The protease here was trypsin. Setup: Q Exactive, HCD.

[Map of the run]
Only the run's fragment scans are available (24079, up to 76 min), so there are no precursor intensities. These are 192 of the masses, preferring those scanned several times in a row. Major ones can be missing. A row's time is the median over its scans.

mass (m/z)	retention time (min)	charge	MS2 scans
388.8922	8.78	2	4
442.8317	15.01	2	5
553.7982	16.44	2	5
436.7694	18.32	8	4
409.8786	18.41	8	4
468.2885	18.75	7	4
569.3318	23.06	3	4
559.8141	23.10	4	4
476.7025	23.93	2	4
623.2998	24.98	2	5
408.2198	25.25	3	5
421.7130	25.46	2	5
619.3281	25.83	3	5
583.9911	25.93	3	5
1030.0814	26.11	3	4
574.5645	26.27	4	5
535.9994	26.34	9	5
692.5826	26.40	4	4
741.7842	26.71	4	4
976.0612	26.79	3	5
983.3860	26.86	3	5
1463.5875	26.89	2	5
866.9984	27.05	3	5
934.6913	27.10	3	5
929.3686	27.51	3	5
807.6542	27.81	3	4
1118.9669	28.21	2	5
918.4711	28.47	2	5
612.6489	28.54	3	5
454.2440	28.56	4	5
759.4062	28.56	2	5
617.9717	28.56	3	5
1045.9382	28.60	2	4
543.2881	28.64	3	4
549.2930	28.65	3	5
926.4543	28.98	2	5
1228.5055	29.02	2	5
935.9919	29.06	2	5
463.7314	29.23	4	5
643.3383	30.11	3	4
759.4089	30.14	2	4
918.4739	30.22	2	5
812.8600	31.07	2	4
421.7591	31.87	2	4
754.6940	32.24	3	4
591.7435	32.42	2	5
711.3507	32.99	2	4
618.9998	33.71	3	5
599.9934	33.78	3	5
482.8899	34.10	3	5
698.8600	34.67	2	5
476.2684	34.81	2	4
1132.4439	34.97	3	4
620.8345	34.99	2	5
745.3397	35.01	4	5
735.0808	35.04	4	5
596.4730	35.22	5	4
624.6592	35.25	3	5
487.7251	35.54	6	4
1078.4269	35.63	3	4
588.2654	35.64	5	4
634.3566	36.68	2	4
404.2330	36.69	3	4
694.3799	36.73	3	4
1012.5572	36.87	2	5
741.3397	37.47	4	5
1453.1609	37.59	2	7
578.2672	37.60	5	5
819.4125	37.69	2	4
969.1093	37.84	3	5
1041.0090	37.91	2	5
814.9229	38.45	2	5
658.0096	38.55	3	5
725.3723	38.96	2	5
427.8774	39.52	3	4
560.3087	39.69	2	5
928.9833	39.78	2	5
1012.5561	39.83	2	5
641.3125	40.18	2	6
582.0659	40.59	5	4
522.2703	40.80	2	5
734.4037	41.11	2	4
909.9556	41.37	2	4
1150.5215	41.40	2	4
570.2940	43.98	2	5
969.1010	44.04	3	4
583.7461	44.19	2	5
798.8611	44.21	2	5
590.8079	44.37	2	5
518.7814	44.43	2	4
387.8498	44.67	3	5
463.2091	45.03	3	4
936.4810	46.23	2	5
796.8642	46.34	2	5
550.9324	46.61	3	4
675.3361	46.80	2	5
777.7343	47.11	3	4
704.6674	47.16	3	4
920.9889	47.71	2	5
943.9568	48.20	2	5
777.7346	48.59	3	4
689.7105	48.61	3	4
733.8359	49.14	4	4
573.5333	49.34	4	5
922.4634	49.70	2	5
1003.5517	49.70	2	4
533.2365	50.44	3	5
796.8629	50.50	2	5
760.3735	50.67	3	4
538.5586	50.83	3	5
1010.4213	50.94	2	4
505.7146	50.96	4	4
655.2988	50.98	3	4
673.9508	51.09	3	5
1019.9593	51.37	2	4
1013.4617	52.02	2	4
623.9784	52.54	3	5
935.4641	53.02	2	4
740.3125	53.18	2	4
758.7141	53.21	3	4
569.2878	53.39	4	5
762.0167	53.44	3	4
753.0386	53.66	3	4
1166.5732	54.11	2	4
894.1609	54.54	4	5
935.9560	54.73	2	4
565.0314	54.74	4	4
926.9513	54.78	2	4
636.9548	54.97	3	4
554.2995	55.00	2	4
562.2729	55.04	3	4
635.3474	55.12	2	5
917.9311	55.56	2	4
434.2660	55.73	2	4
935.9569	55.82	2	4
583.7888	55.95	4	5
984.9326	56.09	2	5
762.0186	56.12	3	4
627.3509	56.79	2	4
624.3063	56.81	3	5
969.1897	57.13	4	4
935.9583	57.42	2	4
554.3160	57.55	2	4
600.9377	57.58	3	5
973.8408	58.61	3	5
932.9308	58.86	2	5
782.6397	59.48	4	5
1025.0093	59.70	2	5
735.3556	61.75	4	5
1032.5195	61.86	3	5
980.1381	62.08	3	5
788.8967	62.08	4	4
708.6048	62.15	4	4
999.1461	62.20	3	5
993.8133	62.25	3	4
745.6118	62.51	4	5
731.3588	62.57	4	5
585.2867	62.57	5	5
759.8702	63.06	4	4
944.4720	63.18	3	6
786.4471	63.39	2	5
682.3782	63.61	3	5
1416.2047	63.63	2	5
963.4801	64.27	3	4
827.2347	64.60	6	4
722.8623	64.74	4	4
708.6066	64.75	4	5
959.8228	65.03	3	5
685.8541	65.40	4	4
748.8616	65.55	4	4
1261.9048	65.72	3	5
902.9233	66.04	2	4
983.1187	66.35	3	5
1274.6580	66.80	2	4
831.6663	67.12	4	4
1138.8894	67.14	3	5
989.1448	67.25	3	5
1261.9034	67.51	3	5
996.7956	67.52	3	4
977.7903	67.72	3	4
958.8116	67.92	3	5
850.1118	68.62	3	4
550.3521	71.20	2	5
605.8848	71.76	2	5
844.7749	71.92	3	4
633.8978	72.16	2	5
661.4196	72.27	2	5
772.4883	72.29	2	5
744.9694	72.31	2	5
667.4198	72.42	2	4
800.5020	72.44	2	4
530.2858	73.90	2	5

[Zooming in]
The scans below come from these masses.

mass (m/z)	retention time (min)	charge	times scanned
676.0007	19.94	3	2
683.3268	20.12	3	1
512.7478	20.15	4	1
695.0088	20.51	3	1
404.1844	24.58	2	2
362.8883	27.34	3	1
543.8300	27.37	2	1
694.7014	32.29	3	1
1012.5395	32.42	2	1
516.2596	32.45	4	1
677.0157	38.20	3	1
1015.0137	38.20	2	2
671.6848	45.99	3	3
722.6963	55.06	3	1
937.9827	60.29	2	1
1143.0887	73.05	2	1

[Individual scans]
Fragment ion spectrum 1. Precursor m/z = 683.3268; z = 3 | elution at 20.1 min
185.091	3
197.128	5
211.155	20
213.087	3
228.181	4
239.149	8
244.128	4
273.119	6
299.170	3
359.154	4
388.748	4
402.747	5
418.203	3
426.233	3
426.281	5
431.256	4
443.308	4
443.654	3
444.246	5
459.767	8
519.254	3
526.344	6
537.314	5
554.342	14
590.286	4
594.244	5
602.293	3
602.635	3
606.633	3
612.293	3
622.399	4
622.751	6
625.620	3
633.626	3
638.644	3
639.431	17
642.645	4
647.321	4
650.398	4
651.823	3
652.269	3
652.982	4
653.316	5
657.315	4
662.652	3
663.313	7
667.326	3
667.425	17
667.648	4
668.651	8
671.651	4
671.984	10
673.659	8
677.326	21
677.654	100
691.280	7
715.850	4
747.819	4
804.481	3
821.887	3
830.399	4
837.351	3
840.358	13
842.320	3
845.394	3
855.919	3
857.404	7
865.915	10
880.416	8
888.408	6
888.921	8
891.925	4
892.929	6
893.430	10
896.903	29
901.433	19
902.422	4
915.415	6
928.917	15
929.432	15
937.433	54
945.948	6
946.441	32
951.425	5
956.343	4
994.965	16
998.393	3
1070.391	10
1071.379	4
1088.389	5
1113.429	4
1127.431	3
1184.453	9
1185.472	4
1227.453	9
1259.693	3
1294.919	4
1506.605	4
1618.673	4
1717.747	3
Fragment assignments: none
Interpretation: unknown

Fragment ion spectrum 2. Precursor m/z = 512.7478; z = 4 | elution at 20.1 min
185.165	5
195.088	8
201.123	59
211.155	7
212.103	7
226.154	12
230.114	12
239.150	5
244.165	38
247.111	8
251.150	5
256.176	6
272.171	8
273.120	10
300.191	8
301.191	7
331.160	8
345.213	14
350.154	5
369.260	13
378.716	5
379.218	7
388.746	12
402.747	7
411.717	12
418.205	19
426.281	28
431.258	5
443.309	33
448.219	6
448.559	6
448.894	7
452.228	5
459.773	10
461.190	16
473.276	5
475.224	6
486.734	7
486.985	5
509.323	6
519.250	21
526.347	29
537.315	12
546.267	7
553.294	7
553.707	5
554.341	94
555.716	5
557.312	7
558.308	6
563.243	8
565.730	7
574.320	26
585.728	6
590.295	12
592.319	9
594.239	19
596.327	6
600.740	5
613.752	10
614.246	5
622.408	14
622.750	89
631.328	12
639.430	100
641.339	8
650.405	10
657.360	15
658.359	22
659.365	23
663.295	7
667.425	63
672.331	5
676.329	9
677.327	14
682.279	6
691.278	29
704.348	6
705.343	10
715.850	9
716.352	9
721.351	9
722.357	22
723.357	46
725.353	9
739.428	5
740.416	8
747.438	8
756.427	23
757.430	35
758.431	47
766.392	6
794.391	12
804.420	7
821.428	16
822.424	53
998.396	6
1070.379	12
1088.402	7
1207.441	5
Fragment assignments: none
Interpretation: unknown

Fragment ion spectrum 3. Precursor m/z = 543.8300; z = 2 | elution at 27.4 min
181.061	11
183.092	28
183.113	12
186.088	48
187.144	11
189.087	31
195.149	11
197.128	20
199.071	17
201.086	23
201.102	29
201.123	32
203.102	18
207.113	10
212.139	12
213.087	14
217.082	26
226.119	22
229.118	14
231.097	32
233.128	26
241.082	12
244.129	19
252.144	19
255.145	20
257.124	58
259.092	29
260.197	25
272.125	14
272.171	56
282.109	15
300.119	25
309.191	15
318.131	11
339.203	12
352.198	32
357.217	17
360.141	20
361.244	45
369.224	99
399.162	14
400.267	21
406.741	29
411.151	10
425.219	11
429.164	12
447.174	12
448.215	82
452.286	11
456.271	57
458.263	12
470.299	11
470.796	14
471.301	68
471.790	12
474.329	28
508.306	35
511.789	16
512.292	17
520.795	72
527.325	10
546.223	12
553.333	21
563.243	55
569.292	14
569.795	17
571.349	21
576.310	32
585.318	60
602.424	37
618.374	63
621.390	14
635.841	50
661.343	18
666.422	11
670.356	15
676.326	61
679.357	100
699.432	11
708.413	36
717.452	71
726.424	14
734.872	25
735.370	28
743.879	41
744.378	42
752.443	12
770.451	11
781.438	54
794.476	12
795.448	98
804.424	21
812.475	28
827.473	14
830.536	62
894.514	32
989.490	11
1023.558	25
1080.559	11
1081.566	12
Fragment assignments: 260.197 y2 +LK, 361.244 y3 +T, 474.329 y4 +L, 602.424 y5 +K, 717.452 y6 +D, 830.536 y7 +I, 508.306 y9^2 +GQ, 257.124 b3 +AGQ, 470.796 y8-H2O^2, 352.198 b4-H2O
Interpretation: AGQIDKLTLK
How sure: 0.99
Next best: none found

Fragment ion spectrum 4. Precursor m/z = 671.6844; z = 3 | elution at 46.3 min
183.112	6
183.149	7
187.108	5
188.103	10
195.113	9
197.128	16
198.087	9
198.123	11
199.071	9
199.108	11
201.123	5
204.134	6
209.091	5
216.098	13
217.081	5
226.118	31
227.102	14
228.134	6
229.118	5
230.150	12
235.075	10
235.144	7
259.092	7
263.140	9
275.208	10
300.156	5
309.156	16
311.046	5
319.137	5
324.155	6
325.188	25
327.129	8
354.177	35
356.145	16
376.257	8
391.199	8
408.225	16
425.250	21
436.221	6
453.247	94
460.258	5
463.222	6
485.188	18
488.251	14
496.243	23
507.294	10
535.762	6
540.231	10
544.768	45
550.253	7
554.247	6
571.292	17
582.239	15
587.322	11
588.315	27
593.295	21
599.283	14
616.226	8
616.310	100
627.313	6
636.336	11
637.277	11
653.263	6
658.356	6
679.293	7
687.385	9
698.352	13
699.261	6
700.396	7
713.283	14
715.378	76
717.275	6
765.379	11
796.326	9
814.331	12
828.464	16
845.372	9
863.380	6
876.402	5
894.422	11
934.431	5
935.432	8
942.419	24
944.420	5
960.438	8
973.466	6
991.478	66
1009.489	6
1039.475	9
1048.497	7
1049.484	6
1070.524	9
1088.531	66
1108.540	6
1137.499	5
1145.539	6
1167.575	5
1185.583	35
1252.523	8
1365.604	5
Fragment assignments: 275.208 y2 +KK, 376.257 y3 +T, 507.294 y4 +M, 636.336 y5 +E, 765.379 y6 +E, 894.422 y7 +E, 991.478 y8 +P, 496.243 y8^2, 1088.531 y9 +P, 544.768 y9^2, 1185.583 y10 +P, 593.295 y10^2, 226.118 b2 +(+57.02)-AP, 354.177 b3 +Q, 453.247 b4 +V, 616.310 b5 +Y, 715.378 b6 +V, 828.464 b7 +L, 973.466 y8-H2O, 1070.524 y9-H2O, 535.762 y9-H2O^2, 1167.575 y10-H2O, 436.221 b4-NH3, 599.283 b5-NH3, 698.352 b6-NH3, 198.123 a2, 425.250 a4, 588.315 a5, 687.385 a6, 195.113 internal PP, 199.108 internal PE-CO, 209.091 internal PE-H2O, 227.102 internal PE, 228.134 internal QV, 230.150 internal TK, 235.144 internal VY-CO, 259.092 internal EE, 263.140 internal VY, 324.155 internal PPE, 325.188 internal PQV, 356.145 internal PEE, 391.199 internal QVY, 485.188 internal PEEE, 488.251 internal PQVY, 550.253 internal PPPEE, 582.239 internal PPEEE, 587.322 internal PQVYV, 616.226 internal PEEEM, 679.293 internal PPPEEE, 713.283 internal PPEEEM, 717.275 internal PEEEMT
Interpretation: (+57.02)-APQVYVLPPPEEEMTKK
How sure: 0.70
Next best: none found

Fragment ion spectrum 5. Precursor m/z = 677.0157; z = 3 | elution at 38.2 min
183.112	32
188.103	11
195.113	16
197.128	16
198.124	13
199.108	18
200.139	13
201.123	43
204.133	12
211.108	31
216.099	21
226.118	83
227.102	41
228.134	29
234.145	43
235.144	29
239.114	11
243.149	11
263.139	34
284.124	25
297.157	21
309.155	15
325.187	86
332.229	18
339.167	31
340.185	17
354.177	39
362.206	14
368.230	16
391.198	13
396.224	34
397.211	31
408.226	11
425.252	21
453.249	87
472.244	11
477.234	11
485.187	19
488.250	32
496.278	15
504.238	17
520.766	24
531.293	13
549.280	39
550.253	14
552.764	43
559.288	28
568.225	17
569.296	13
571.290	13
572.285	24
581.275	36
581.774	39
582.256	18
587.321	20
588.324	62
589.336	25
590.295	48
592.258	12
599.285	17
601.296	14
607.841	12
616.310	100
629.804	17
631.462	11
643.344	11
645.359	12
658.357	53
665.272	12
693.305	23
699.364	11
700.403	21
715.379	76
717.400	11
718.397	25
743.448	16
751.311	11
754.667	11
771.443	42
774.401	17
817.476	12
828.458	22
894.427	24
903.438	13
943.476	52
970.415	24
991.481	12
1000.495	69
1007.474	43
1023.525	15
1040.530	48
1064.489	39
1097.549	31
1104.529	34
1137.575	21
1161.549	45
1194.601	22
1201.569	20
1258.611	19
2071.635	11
Fragment assignments: 391.198 y6^2, 1007.474 y8 +PE, 504.238 y8^2, 1104.529 y9 +P, 552.764 y9^2, 1201.569 y10 +P, 601.296 y10^2, 226.118 b2 +(+57.02)-AP, 354.177 b3 +Q, 453.249 b4 +V, 616.310 b5 +Y, 715.379 b6 +V, 828.458 b7 +L, 943.476 y8-CH4SO, 472.244 y8-CH4SO^2, 1040.530 y9-CH4SO, 520.766 y9-CH4SO^2, 1137.575 y10-CH4SO, 569.296 y10-CH4SO^2, 599.285 b5-NH3, 198.124 a2, 425.252 a4, 325.187 internal PQV, 362.206 internal VYV, 485.187 internal PEEE, 488.250 internal PQVY, 550.253 internal PPPEE, 587.321 internal PQVYV, 700.403 internal PQVYVL
Interpretation: (+57.02)-APQVYVLPPPEEEM(+15.99)TKK
How sure: 0.65
Next best: none found

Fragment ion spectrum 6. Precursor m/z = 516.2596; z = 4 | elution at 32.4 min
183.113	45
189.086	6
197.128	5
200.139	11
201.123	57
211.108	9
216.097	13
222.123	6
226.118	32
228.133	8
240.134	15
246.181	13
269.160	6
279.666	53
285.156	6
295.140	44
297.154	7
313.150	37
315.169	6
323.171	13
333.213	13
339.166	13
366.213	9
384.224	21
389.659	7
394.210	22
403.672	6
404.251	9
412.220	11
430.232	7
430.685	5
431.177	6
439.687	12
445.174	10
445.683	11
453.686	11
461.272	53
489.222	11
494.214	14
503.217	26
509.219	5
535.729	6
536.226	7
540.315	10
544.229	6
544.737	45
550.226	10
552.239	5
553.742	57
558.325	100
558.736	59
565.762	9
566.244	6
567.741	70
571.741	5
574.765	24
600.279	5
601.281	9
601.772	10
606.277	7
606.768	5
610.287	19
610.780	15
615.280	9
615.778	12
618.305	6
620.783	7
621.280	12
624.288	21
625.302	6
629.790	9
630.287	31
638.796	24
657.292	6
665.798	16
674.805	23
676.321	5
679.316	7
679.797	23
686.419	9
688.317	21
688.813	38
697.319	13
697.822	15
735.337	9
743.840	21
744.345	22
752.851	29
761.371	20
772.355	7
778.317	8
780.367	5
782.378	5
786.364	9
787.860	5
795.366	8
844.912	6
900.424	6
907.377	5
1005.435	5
Fragment assignments: 246.181 y2 +VK, 333.213 y3 +S, 404.251 y4 +A, 461.272 y5 +G, 558.325 y6 +P, 279.666 y6^2, 686.419 y7 +K, 625.302 y12^2, 752.851 b13^2, 540.315 y6-H2O, 844.912 y16-NH3^2, 211.108 b2-H2O, 339.166 b3-H2O, 743.840 b13-H2O^2, 201.123 a2, 216.097 internal GAS, 226.118 internal PGA, 313.150 internal PGAS, 315.169 internal GASV, 412.220 internal EKPG, 744.345 b13-H2O^2 M+1
Interpretation: EVQLQQSGPELEKPGASVK with a calcium ion in place of two protons (+37.947 Da); the site is not settled
How sure: 0.40
Next best: none found

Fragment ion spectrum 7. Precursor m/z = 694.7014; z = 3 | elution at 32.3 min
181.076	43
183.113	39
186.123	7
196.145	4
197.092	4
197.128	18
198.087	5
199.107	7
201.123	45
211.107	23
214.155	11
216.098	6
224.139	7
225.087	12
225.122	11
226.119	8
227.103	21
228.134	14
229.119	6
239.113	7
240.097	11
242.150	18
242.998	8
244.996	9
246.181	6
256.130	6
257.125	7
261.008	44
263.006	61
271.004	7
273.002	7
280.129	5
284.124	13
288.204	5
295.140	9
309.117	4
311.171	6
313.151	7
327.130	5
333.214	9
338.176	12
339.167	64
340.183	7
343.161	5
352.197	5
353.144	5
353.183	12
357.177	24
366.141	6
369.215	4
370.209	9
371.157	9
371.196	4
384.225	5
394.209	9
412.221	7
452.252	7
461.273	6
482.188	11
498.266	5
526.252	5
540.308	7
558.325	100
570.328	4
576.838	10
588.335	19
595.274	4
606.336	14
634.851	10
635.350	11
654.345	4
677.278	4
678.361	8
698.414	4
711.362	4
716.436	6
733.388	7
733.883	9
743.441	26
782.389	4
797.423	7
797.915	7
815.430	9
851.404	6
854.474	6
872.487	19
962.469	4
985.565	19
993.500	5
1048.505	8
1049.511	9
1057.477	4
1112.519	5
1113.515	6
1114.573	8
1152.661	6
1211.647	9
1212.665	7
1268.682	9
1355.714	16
Fragment assignments: none
Interpretation: unknown

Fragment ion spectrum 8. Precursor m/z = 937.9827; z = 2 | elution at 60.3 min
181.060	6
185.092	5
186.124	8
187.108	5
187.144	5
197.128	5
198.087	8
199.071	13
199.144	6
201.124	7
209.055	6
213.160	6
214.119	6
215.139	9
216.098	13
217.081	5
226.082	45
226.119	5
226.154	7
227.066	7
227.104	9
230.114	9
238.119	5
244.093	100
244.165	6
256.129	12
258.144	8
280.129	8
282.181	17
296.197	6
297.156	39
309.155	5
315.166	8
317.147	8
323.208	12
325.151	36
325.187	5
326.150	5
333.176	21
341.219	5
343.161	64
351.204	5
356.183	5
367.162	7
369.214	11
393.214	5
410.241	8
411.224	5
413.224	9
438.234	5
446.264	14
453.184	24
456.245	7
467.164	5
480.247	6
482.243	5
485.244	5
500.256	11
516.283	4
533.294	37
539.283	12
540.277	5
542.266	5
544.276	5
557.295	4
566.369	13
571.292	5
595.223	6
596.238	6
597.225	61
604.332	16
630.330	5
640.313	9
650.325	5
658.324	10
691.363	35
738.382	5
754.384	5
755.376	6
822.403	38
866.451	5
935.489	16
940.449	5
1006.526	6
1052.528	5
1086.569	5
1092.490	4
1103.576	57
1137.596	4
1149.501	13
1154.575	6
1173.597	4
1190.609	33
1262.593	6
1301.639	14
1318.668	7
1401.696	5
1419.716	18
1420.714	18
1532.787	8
Fragment assignments: 333.176 y3 +GEK, 446.264 y4 +L, 533.294 y5 +S, 604.332 y6 +A, 691.363 y7 +S, 822.403 y8 +M, 935.489 y9 +I, 1006.526 y10 +A, 1103.576 y11 +P, 1190.609 y12 +S, 1318.668 y13 +Q, 1419.716 y14 +T, 1532.787 y15 +L, 244.093 b2 +EN, 343.161 b3 +V, 456.245 b4 +L, 557.295 b5 +T, 258.144 y2-H2O, 1301.639 y13-NH3, 1401.696 y14-H2O, 226.082 b2-H2O, 227.066 b2-NH3, 325.151 b3-H2O, 438.234 b4-H2O, 539.283 b5-H2O, 216.098 a2, 315.166 a3, 185.092 internal SP, 186.124 internal NV-CO, 187.144 internal LT-CO, 197.128 internal LT-H2O, 201.124 internal SL, 213.160 internal VL, 214.119 internal NV, 215.139 internal LT, 230.114 internal TQ, 238.119 internal SPA-H2O, 256.129 internal SPA, 282.181 internal PAI, 317.147 internal TQS, 369.214 internal SPAI, 413.224 internal PAIM, 500.256 internal PAIMS, 571.292 internal PAIMSA, 1420.714 y14 M+1
Interpretation: ENVLTQSPAIMSASLGEK
How sure: 0.99
Next best: none found

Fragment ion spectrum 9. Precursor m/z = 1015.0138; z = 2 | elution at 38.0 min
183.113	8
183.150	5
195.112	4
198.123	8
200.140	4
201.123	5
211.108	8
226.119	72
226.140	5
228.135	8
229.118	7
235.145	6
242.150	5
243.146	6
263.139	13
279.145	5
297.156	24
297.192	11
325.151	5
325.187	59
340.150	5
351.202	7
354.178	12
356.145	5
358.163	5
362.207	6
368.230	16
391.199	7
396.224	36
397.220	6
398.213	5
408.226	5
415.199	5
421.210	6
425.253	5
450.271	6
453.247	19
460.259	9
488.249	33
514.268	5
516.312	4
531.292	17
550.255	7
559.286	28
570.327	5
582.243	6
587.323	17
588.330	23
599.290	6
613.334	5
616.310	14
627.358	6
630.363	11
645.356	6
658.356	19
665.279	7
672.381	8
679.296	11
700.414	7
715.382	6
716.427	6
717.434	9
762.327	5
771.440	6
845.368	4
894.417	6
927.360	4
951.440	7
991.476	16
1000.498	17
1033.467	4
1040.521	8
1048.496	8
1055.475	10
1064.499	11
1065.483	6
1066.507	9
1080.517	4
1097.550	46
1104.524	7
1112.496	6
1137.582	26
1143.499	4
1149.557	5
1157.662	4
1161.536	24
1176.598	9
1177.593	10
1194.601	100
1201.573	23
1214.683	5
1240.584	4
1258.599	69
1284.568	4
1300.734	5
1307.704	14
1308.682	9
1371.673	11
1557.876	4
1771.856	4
Fragment assignments: none
Interpretation: no confident match

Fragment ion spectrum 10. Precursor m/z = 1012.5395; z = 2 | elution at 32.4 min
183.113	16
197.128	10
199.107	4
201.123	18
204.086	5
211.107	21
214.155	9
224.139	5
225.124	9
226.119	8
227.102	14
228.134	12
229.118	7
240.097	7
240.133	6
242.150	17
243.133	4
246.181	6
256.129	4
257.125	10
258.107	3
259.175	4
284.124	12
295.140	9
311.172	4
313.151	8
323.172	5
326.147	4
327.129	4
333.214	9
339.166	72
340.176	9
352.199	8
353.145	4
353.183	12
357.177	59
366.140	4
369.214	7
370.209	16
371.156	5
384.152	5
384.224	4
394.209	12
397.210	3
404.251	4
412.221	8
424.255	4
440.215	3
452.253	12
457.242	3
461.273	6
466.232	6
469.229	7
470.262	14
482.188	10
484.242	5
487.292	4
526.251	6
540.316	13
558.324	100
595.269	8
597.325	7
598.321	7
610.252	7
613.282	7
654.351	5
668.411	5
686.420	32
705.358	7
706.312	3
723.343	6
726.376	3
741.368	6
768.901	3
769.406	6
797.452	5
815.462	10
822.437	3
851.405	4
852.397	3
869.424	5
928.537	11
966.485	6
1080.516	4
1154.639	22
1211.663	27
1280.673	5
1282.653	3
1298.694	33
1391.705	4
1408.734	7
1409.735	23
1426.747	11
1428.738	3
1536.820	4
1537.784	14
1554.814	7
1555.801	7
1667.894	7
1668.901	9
Fragment assignments: 246.181 y2 +VK, 333.214 y3 +S, 404.251 y4 +A, 461.273 y5 +G, 558.324 y6 +P, 686.420 y7 +K, 815.462 y8 +E, 928.537 y9 +L, 1154.639 y11 +PE, 1211.663 y12 +G, 1298.694 y13 +S, 1426.747 y14 +Q, 1554.814 y15 +Q, 1667.894 y16 +L, 229.118 b2 +EV, 357.177 b3 +Q, 470.262 b4 +L, 598.321 b5 +Q, 726.376 b6 +Q, 540.316 y6-H2O, 668.411 y7-H2O, 797.452 y8-H2O, 597.325 y12-H2O^2, 1280.673 y13-H2O, 1408.734 y14-H2O, 1409.735 y14-NH3, 1537.784 y15-NH3, 768.901 y15-H2O^2, 211.107 b2-H2O, 339.166 b3-H2O, 452.253 b4-H2O, 201.123 a2, 199.107 internal PE-CO, 214.155 internal QL-CO, 225.124 internal EL-H2O, 226.119 internal PGA, 227.102 internal PE, 228.134 internal VQ, 242.150 internal QL, 243.133 internal EL, 257.125 internal QQ, 284.124 internal GPE, 313.151 internal PGAS, 370.209 internal QLQ, 371.156 internal SGPE, 397.210 internal GPEL, 412.221 internal EKPG, 457.242 internal LQQS, 469.229 internal PELE, 769.406 y15-H2O^2 M+1, 1668.901 y16 M+1
Interpretation: EVQLQQSGPELEKPGASVK
How sure: 0.99
Next best: none found

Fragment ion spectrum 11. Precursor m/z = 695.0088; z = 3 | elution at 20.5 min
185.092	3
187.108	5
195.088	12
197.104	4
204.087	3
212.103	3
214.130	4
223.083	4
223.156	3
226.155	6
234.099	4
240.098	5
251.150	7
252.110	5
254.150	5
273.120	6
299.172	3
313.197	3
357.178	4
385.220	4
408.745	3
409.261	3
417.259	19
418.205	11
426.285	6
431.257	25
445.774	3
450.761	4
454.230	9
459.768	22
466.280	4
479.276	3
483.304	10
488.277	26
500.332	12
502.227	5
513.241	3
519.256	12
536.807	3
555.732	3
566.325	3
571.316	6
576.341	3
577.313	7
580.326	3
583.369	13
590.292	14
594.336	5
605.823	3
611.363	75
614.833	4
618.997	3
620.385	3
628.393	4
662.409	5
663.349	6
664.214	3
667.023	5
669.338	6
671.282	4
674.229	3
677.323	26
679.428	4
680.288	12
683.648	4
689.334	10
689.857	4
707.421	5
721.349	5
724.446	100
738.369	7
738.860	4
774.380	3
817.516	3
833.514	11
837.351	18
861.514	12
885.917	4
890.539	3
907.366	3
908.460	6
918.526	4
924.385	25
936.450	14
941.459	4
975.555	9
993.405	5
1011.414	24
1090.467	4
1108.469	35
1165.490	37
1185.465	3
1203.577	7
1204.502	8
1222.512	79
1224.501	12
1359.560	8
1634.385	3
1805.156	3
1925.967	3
Fragment assignments: 418.205 y4, 519.256 y5 +T, 590.292 y6 +A, 677.323 y7 +S, 837.351 y8 +C(+57.02), 924.385 y9 +S, 1011.414 y10 +S, 1108.469 y11 +P, 1165.490 y12 +G, 1222.512 y13 +G, 1359.560 y14 +H, 680.288 y14^2, 885.917 y18^2, 214.130 b1 +(+57.02)-R, 313.197 b2 +V, 426.285 b3 +L, 483.304 b4 +G, 611.363 b5 +Q, 724.446 b6 +L, 861.514 b7 +H, 431.257 b7^2, 918.526 b8 +G, 459.768 b8^2, 975.555 b9 +G, 488.277 b9^2, 536.807 b10^2 +P, 580.326 b11^2 +S, 273.120 y2-NH3, 502.227 y5-NH3, 907.366 y9-NH3, 993.405 y10-H2O, 1090.467 y11-H2O, 1204.502 y13-H2O, 671.282 y14-H2O^2, 409.261 b3-NH3, 466.280 b4-NH3, 594.336 b5-NH3, 707.421 b6-NH3, 450.761 b8-H2O^2, 479.276 b9-H2O^2, 571.316 b11-H2O^2, 614.833 b12-H2O^2, 738.369 b14-H2O^2, 738.860 b14-NH3^2, 774.380 b15-NH3^2, 583.369 a5, 833.514 a7, 689.334 precursor-NH3^3, 185.092 internal PS, 195.088 internal HG, 212.103 internal GGP, 223.156 internal LH-CO, 251.150 internal LH, 252.110 internal HGG, 299.172 internal LGQ
Interpretation: (+57.02)-RVLGQLHGGPSSC(+57.02)SATGADR
How sure: 0.90
Next best: none found

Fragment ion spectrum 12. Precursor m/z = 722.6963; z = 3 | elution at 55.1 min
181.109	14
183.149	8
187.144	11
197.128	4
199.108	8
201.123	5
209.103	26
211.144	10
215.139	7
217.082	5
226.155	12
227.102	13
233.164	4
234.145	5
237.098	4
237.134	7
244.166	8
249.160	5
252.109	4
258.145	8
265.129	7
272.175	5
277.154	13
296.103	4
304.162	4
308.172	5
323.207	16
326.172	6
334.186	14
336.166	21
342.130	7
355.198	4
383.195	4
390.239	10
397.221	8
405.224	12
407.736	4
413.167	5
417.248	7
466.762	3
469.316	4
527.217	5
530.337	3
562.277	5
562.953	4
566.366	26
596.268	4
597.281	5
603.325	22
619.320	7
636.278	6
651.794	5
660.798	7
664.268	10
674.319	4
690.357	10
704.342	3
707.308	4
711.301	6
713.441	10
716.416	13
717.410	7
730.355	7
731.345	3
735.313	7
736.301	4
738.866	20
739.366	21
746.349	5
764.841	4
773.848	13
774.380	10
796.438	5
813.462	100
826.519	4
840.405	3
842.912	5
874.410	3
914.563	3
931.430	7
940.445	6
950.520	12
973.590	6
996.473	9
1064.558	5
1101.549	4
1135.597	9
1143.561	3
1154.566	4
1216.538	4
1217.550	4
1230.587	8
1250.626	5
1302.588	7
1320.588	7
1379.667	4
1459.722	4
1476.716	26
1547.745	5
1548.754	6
Fragment assignments: 304.162 y2 +ER, 417.248 y3 +I, 603.325 y4 +W, 716.416 y5 +L, 813.462 y6 +P, 950.520 y7 +H, 1064.558 y8 +N, 1135.597 y9 +A, 1250.626 y10 +D, 1379.667 y11 +E, 1476.716 y12 +P, 738.866 y12^2, 1547.745 y13 +A, 774.380 y13^2, 842.912 y14^2 +H, 383.195 b4, 619.320 b6 +VH, 690.357 b7 +A, 996.473 b18^2, 796.438 y6-NH3, 466.762 y7-H2O^2, 730.355 y12-NH3^2, 258.145 a3, 355.198 a4, 308.172 internal VHA, 334.186 internal PVH, 342.130 internal PED, 397.221 internal PLW, 405.224 internal PVHA, 413.167 internal APED, 664.268 internal PEDANH, 739.366 y12^2 M+1, 1548.754 y13 M+1
Interpretation: N(+0.98)GIPVHAPEDANHPLWIER
How sure: 0.95
Next best: none found

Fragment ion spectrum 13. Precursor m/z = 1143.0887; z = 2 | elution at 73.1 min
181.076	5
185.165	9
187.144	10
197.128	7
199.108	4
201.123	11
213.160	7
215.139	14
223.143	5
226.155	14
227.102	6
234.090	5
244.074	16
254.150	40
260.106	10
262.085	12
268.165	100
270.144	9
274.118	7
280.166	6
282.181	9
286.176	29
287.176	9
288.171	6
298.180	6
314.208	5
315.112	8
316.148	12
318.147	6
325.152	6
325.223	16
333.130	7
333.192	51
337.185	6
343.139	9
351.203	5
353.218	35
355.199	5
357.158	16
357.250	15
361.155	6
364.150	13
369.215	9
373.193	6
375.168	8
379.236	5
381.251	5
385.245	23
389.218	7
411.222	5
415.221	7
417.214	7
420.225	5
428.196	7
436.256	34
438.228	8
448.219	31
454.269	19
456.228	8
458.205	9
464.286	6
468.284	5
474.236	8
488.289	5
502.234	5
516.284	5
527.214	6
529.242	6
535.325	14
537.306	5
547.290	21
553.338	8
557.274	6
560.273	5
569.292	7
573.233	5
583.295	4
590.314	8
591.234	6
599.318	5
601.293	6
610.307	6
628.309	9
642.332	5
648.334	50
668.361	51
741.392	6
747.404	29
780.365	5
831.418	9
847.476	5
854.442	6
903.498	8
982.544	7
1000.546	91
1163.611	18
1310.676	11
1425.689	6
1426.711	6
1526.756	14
Fragment assignments: 333.192 y2 +WK, 448.219 y3 +D, 547.290 y4 +V, 648.334 y5 +T, 747.404 y6 +V, 903.498 y8 +GV, 1000.546 y9 +P, 1163.611 y10 +Y, 1310.676 y11 +F, 1526.756 y13 +TD, 286.176 b3 +ATL, 385.245 b4 +V, 982.544 y9-H2O, 268.165 b3-H2O, 628.309 b6-H2O, 741.392 b7-H2O, 357.250 a4, 254.150 internal PGV, 314.208 internal TLV, 316.148 internal TVD, 318.147 internal YPG, 353.218 internal PGVV, 357.158 internal C(+57.02)TI-H2O, 361.155 internal VC(+57.02)T, 364.150 internal TDF, 373.193 internal LVC(+57.02), 375.168 internal C(+57.02)TI, 415.221 internal VTVD, 417.214 internal YPGV, 454.269 internal PGVVT, 474.236 internal TLVC(+57.02), 502.234 internal TVDW, 527.214 internal TDFY, 553.338 internal PGVVTV
Interpretation: ATLVC(+57.02)TITDFYPGVVTVDWK
How sure: 0.99
Next best: none found

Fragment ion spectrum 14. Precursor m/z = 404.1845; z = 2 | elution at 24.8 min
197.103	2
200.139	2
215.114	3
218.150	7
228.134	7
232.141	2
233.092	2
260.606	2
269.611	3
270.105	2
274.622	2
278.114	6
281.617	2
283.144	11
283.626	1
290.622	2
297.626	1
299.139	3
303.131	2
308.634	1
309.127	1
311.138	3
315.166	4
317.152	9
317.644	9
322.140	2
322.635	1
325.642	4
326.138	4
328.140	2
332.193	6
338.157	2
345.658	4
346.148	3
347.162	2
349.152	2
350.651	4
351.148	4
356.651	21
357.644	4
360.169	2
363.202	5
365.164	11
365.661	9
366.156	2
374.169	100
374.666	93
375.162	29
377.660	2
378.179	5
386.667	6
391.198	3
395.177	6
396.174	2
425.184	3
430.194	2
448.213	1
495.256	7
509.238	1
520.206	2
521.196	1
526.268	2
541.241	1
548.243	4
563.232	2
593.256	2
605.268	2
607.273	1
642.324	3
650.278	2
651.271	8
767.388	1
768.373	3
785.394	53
Fragment assignments: none
Interpretation: none found

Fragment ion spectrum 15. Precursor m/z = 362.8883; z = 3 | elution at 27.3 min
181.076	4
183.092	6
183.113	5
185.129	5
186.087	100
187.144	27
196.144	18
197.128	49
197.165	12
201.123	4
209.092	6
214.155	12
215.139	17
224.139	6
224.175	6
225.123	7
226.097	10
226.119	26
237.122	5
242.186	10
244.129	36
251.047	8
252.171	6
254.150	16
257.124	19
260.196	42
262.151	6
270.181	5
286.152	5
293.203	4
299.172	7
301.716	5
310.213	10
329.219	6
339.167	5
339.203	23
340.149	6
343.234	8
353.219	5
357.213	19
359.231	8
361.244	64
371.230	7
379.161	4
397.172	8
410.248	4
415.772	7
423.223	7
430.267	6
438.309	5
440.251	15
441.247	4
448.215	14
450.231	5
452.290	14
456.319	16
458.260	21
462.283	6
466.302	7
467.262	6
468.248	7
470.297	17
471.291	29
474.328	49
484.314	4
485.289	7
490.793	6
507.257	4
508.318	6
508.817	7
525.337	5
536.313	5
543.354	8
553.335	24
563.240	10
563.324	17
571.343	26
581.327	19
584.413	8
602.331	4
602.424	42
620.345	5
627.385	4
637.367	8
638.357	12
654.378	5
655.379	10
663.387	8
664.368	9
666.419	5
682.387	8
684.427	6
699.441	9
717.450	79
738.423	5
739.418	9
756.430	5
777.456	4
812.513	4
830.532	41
Same neutral mass as scan 3, at another charge and at about the same time. Shared peaks include that scan's b3, y2, y3, y4, y5, y6 and y7.
Fragment assignments: 260.196 y2 +LK, 361.244 y3 +T, 474.328 y4 +L, 602.424 y5 +K, 301.716 y5^2, 717.450 y6 +D, 359.231 y6^2, 830.532 y7 +I, 415.772 y7^2, 257.124 b3 +AGQ, 242.186 y2-H2O, 343.234 y3-H2O, 456.319 y4-H2O, 584.413 y5-H2O, 293.203 y5-NH3^2, 699.441 y6-H2O, 471.291 y8-NH3^2, 357.213 precursor-NH3^3, 299.172 internal GQI, 458.260 internal DKLT, 470.297 internal IDKL
Interpretation: AGQIDKLTLK
How sure: 0.99
Next best: none found

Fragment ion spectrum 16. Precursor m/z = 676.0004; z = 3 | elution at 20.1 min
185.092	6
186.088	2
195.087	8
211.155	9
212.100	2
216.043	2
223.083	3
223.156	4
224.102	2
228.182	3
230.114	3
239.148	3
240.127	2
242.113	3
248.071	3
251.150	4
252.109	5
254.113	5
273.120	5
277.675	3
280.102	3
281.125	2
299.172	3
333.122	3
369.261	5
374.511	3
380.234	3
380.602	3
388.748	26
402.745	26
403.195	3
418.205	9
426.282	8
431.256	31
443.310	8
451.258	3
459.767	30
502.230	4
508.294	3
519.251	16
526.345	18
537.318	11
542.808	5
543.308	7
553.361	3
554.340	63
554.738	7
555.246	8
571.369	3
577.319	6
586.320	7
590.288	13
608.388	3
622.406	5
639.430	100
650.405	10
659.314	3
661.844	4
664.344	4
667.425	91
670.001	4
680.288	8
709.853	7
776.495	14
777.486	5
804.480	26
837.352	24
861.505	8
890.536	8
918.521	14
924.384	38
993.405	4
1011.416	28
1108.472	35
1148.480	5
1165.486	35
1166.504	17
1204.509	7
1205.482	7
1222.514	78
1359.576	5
Compared with scan 11, this peptide measures about 57.03 Da lighter. The peaks in common include that scan's y8, y9, y10, y11, y12, y13, y14 and y14^2. Shifted by that mass: that scan's b3 to 369.261, b4 to 426.282, b5 to 554.340, b6 to 667.425, b7 to 804.480.
Fragment assignments: 418.205 y4, 519.251 y5 +T, 590.288 y6 +A, 837.352 y8 +C(+57.02)S, 924.384 y9 +S, 1011.416 y10 +S, 1108.472 y11 +P, 554.738 y11^2, 1165.486 y12 +G, 1222.514 y13 +G, 1359.576 y14 +H, 680.288 y14^2, 369.261 b3 +RVL, 426.282 b4 +G, 554.340 b5 +Q, 277.675 b5^2, 667.425 b6 +L, 804.480 b7 +H, 402.745 b7^2, 861.505 b8 +G, 431.256 b8^2, 918.521 b9 +G, 459.767 b9^2, 508.294 b10^2 +P, 273.120 y2-NH3, 502.230 y5-NH3, 659.314 y7-H2O, 993.405 y10-H2O, 1204.509 y13-H2O, 1205.482 y13-NH3, 239.148 b2-NH3, 537.318 b5-NH3, 451.258 b9-NH3^2, 542.808 b11-H2O^2, 586.320 b12-H2O^2, 709.853 b14-H2O^2, 228.182 a2, 526.345 a5, 639.430 a6, 890.536 a9, 670.001 precursor-H2O^3, 185.092 internal PS, 186.088 internal GQ, 195.087 internal HG, 223.156 internal LH-CO, 224.102 internal GPS-H2O, 230.114 internal ATG, 242.113 internal GPS, 248.071 internal SC(+57.02), 251.150 internal LH, 252.109 internal HGG, 299.172 internal LGQ, 543.308 b11-H2O^2 M+1
Interpretation: RVLGQLHGGPSSC(+57.02)SATGADR
How sure: 0.99
Next best: none found

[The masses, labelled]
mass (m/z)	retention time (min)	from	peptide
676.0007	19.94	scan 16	RVLGQLHGGPSSC(+57.02)SATGADR
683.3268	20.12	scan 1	no label
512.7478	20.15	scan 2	no label
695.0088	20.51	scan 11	(+57.02)-RVLGQLHGGPSSC(+57.02)SATGADR
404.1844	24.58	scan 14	no label
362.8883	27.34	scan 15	AGQIDKLTLK
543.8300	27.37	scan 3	AGQIDKLTLK
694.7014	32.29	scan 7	no label
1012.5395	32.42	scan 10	EVQLQQSGPELEKPGASVK
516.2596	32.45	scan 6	EVQLQQSGPELEKPGASVK plus a calcium ion in place of two protons (+37.947 Da), site not determined (only a guess)
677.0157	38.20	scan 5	(+57.02)-APQVYVLPPPEEEM(+15.99)TKK (uncertain)
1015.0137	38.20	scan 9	no label
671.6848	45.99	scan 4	(+57.02)-APQVYVLPPPEEEMTKK (uncertain)
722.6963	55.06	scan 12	N(+0.98)GIPVHAPEDANHPLWIER
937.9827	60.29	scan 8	ENVLTQSPAIMSASLGEK
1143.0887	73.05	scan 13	ATLVC(+57.02)TITDFYPGVVTVDWK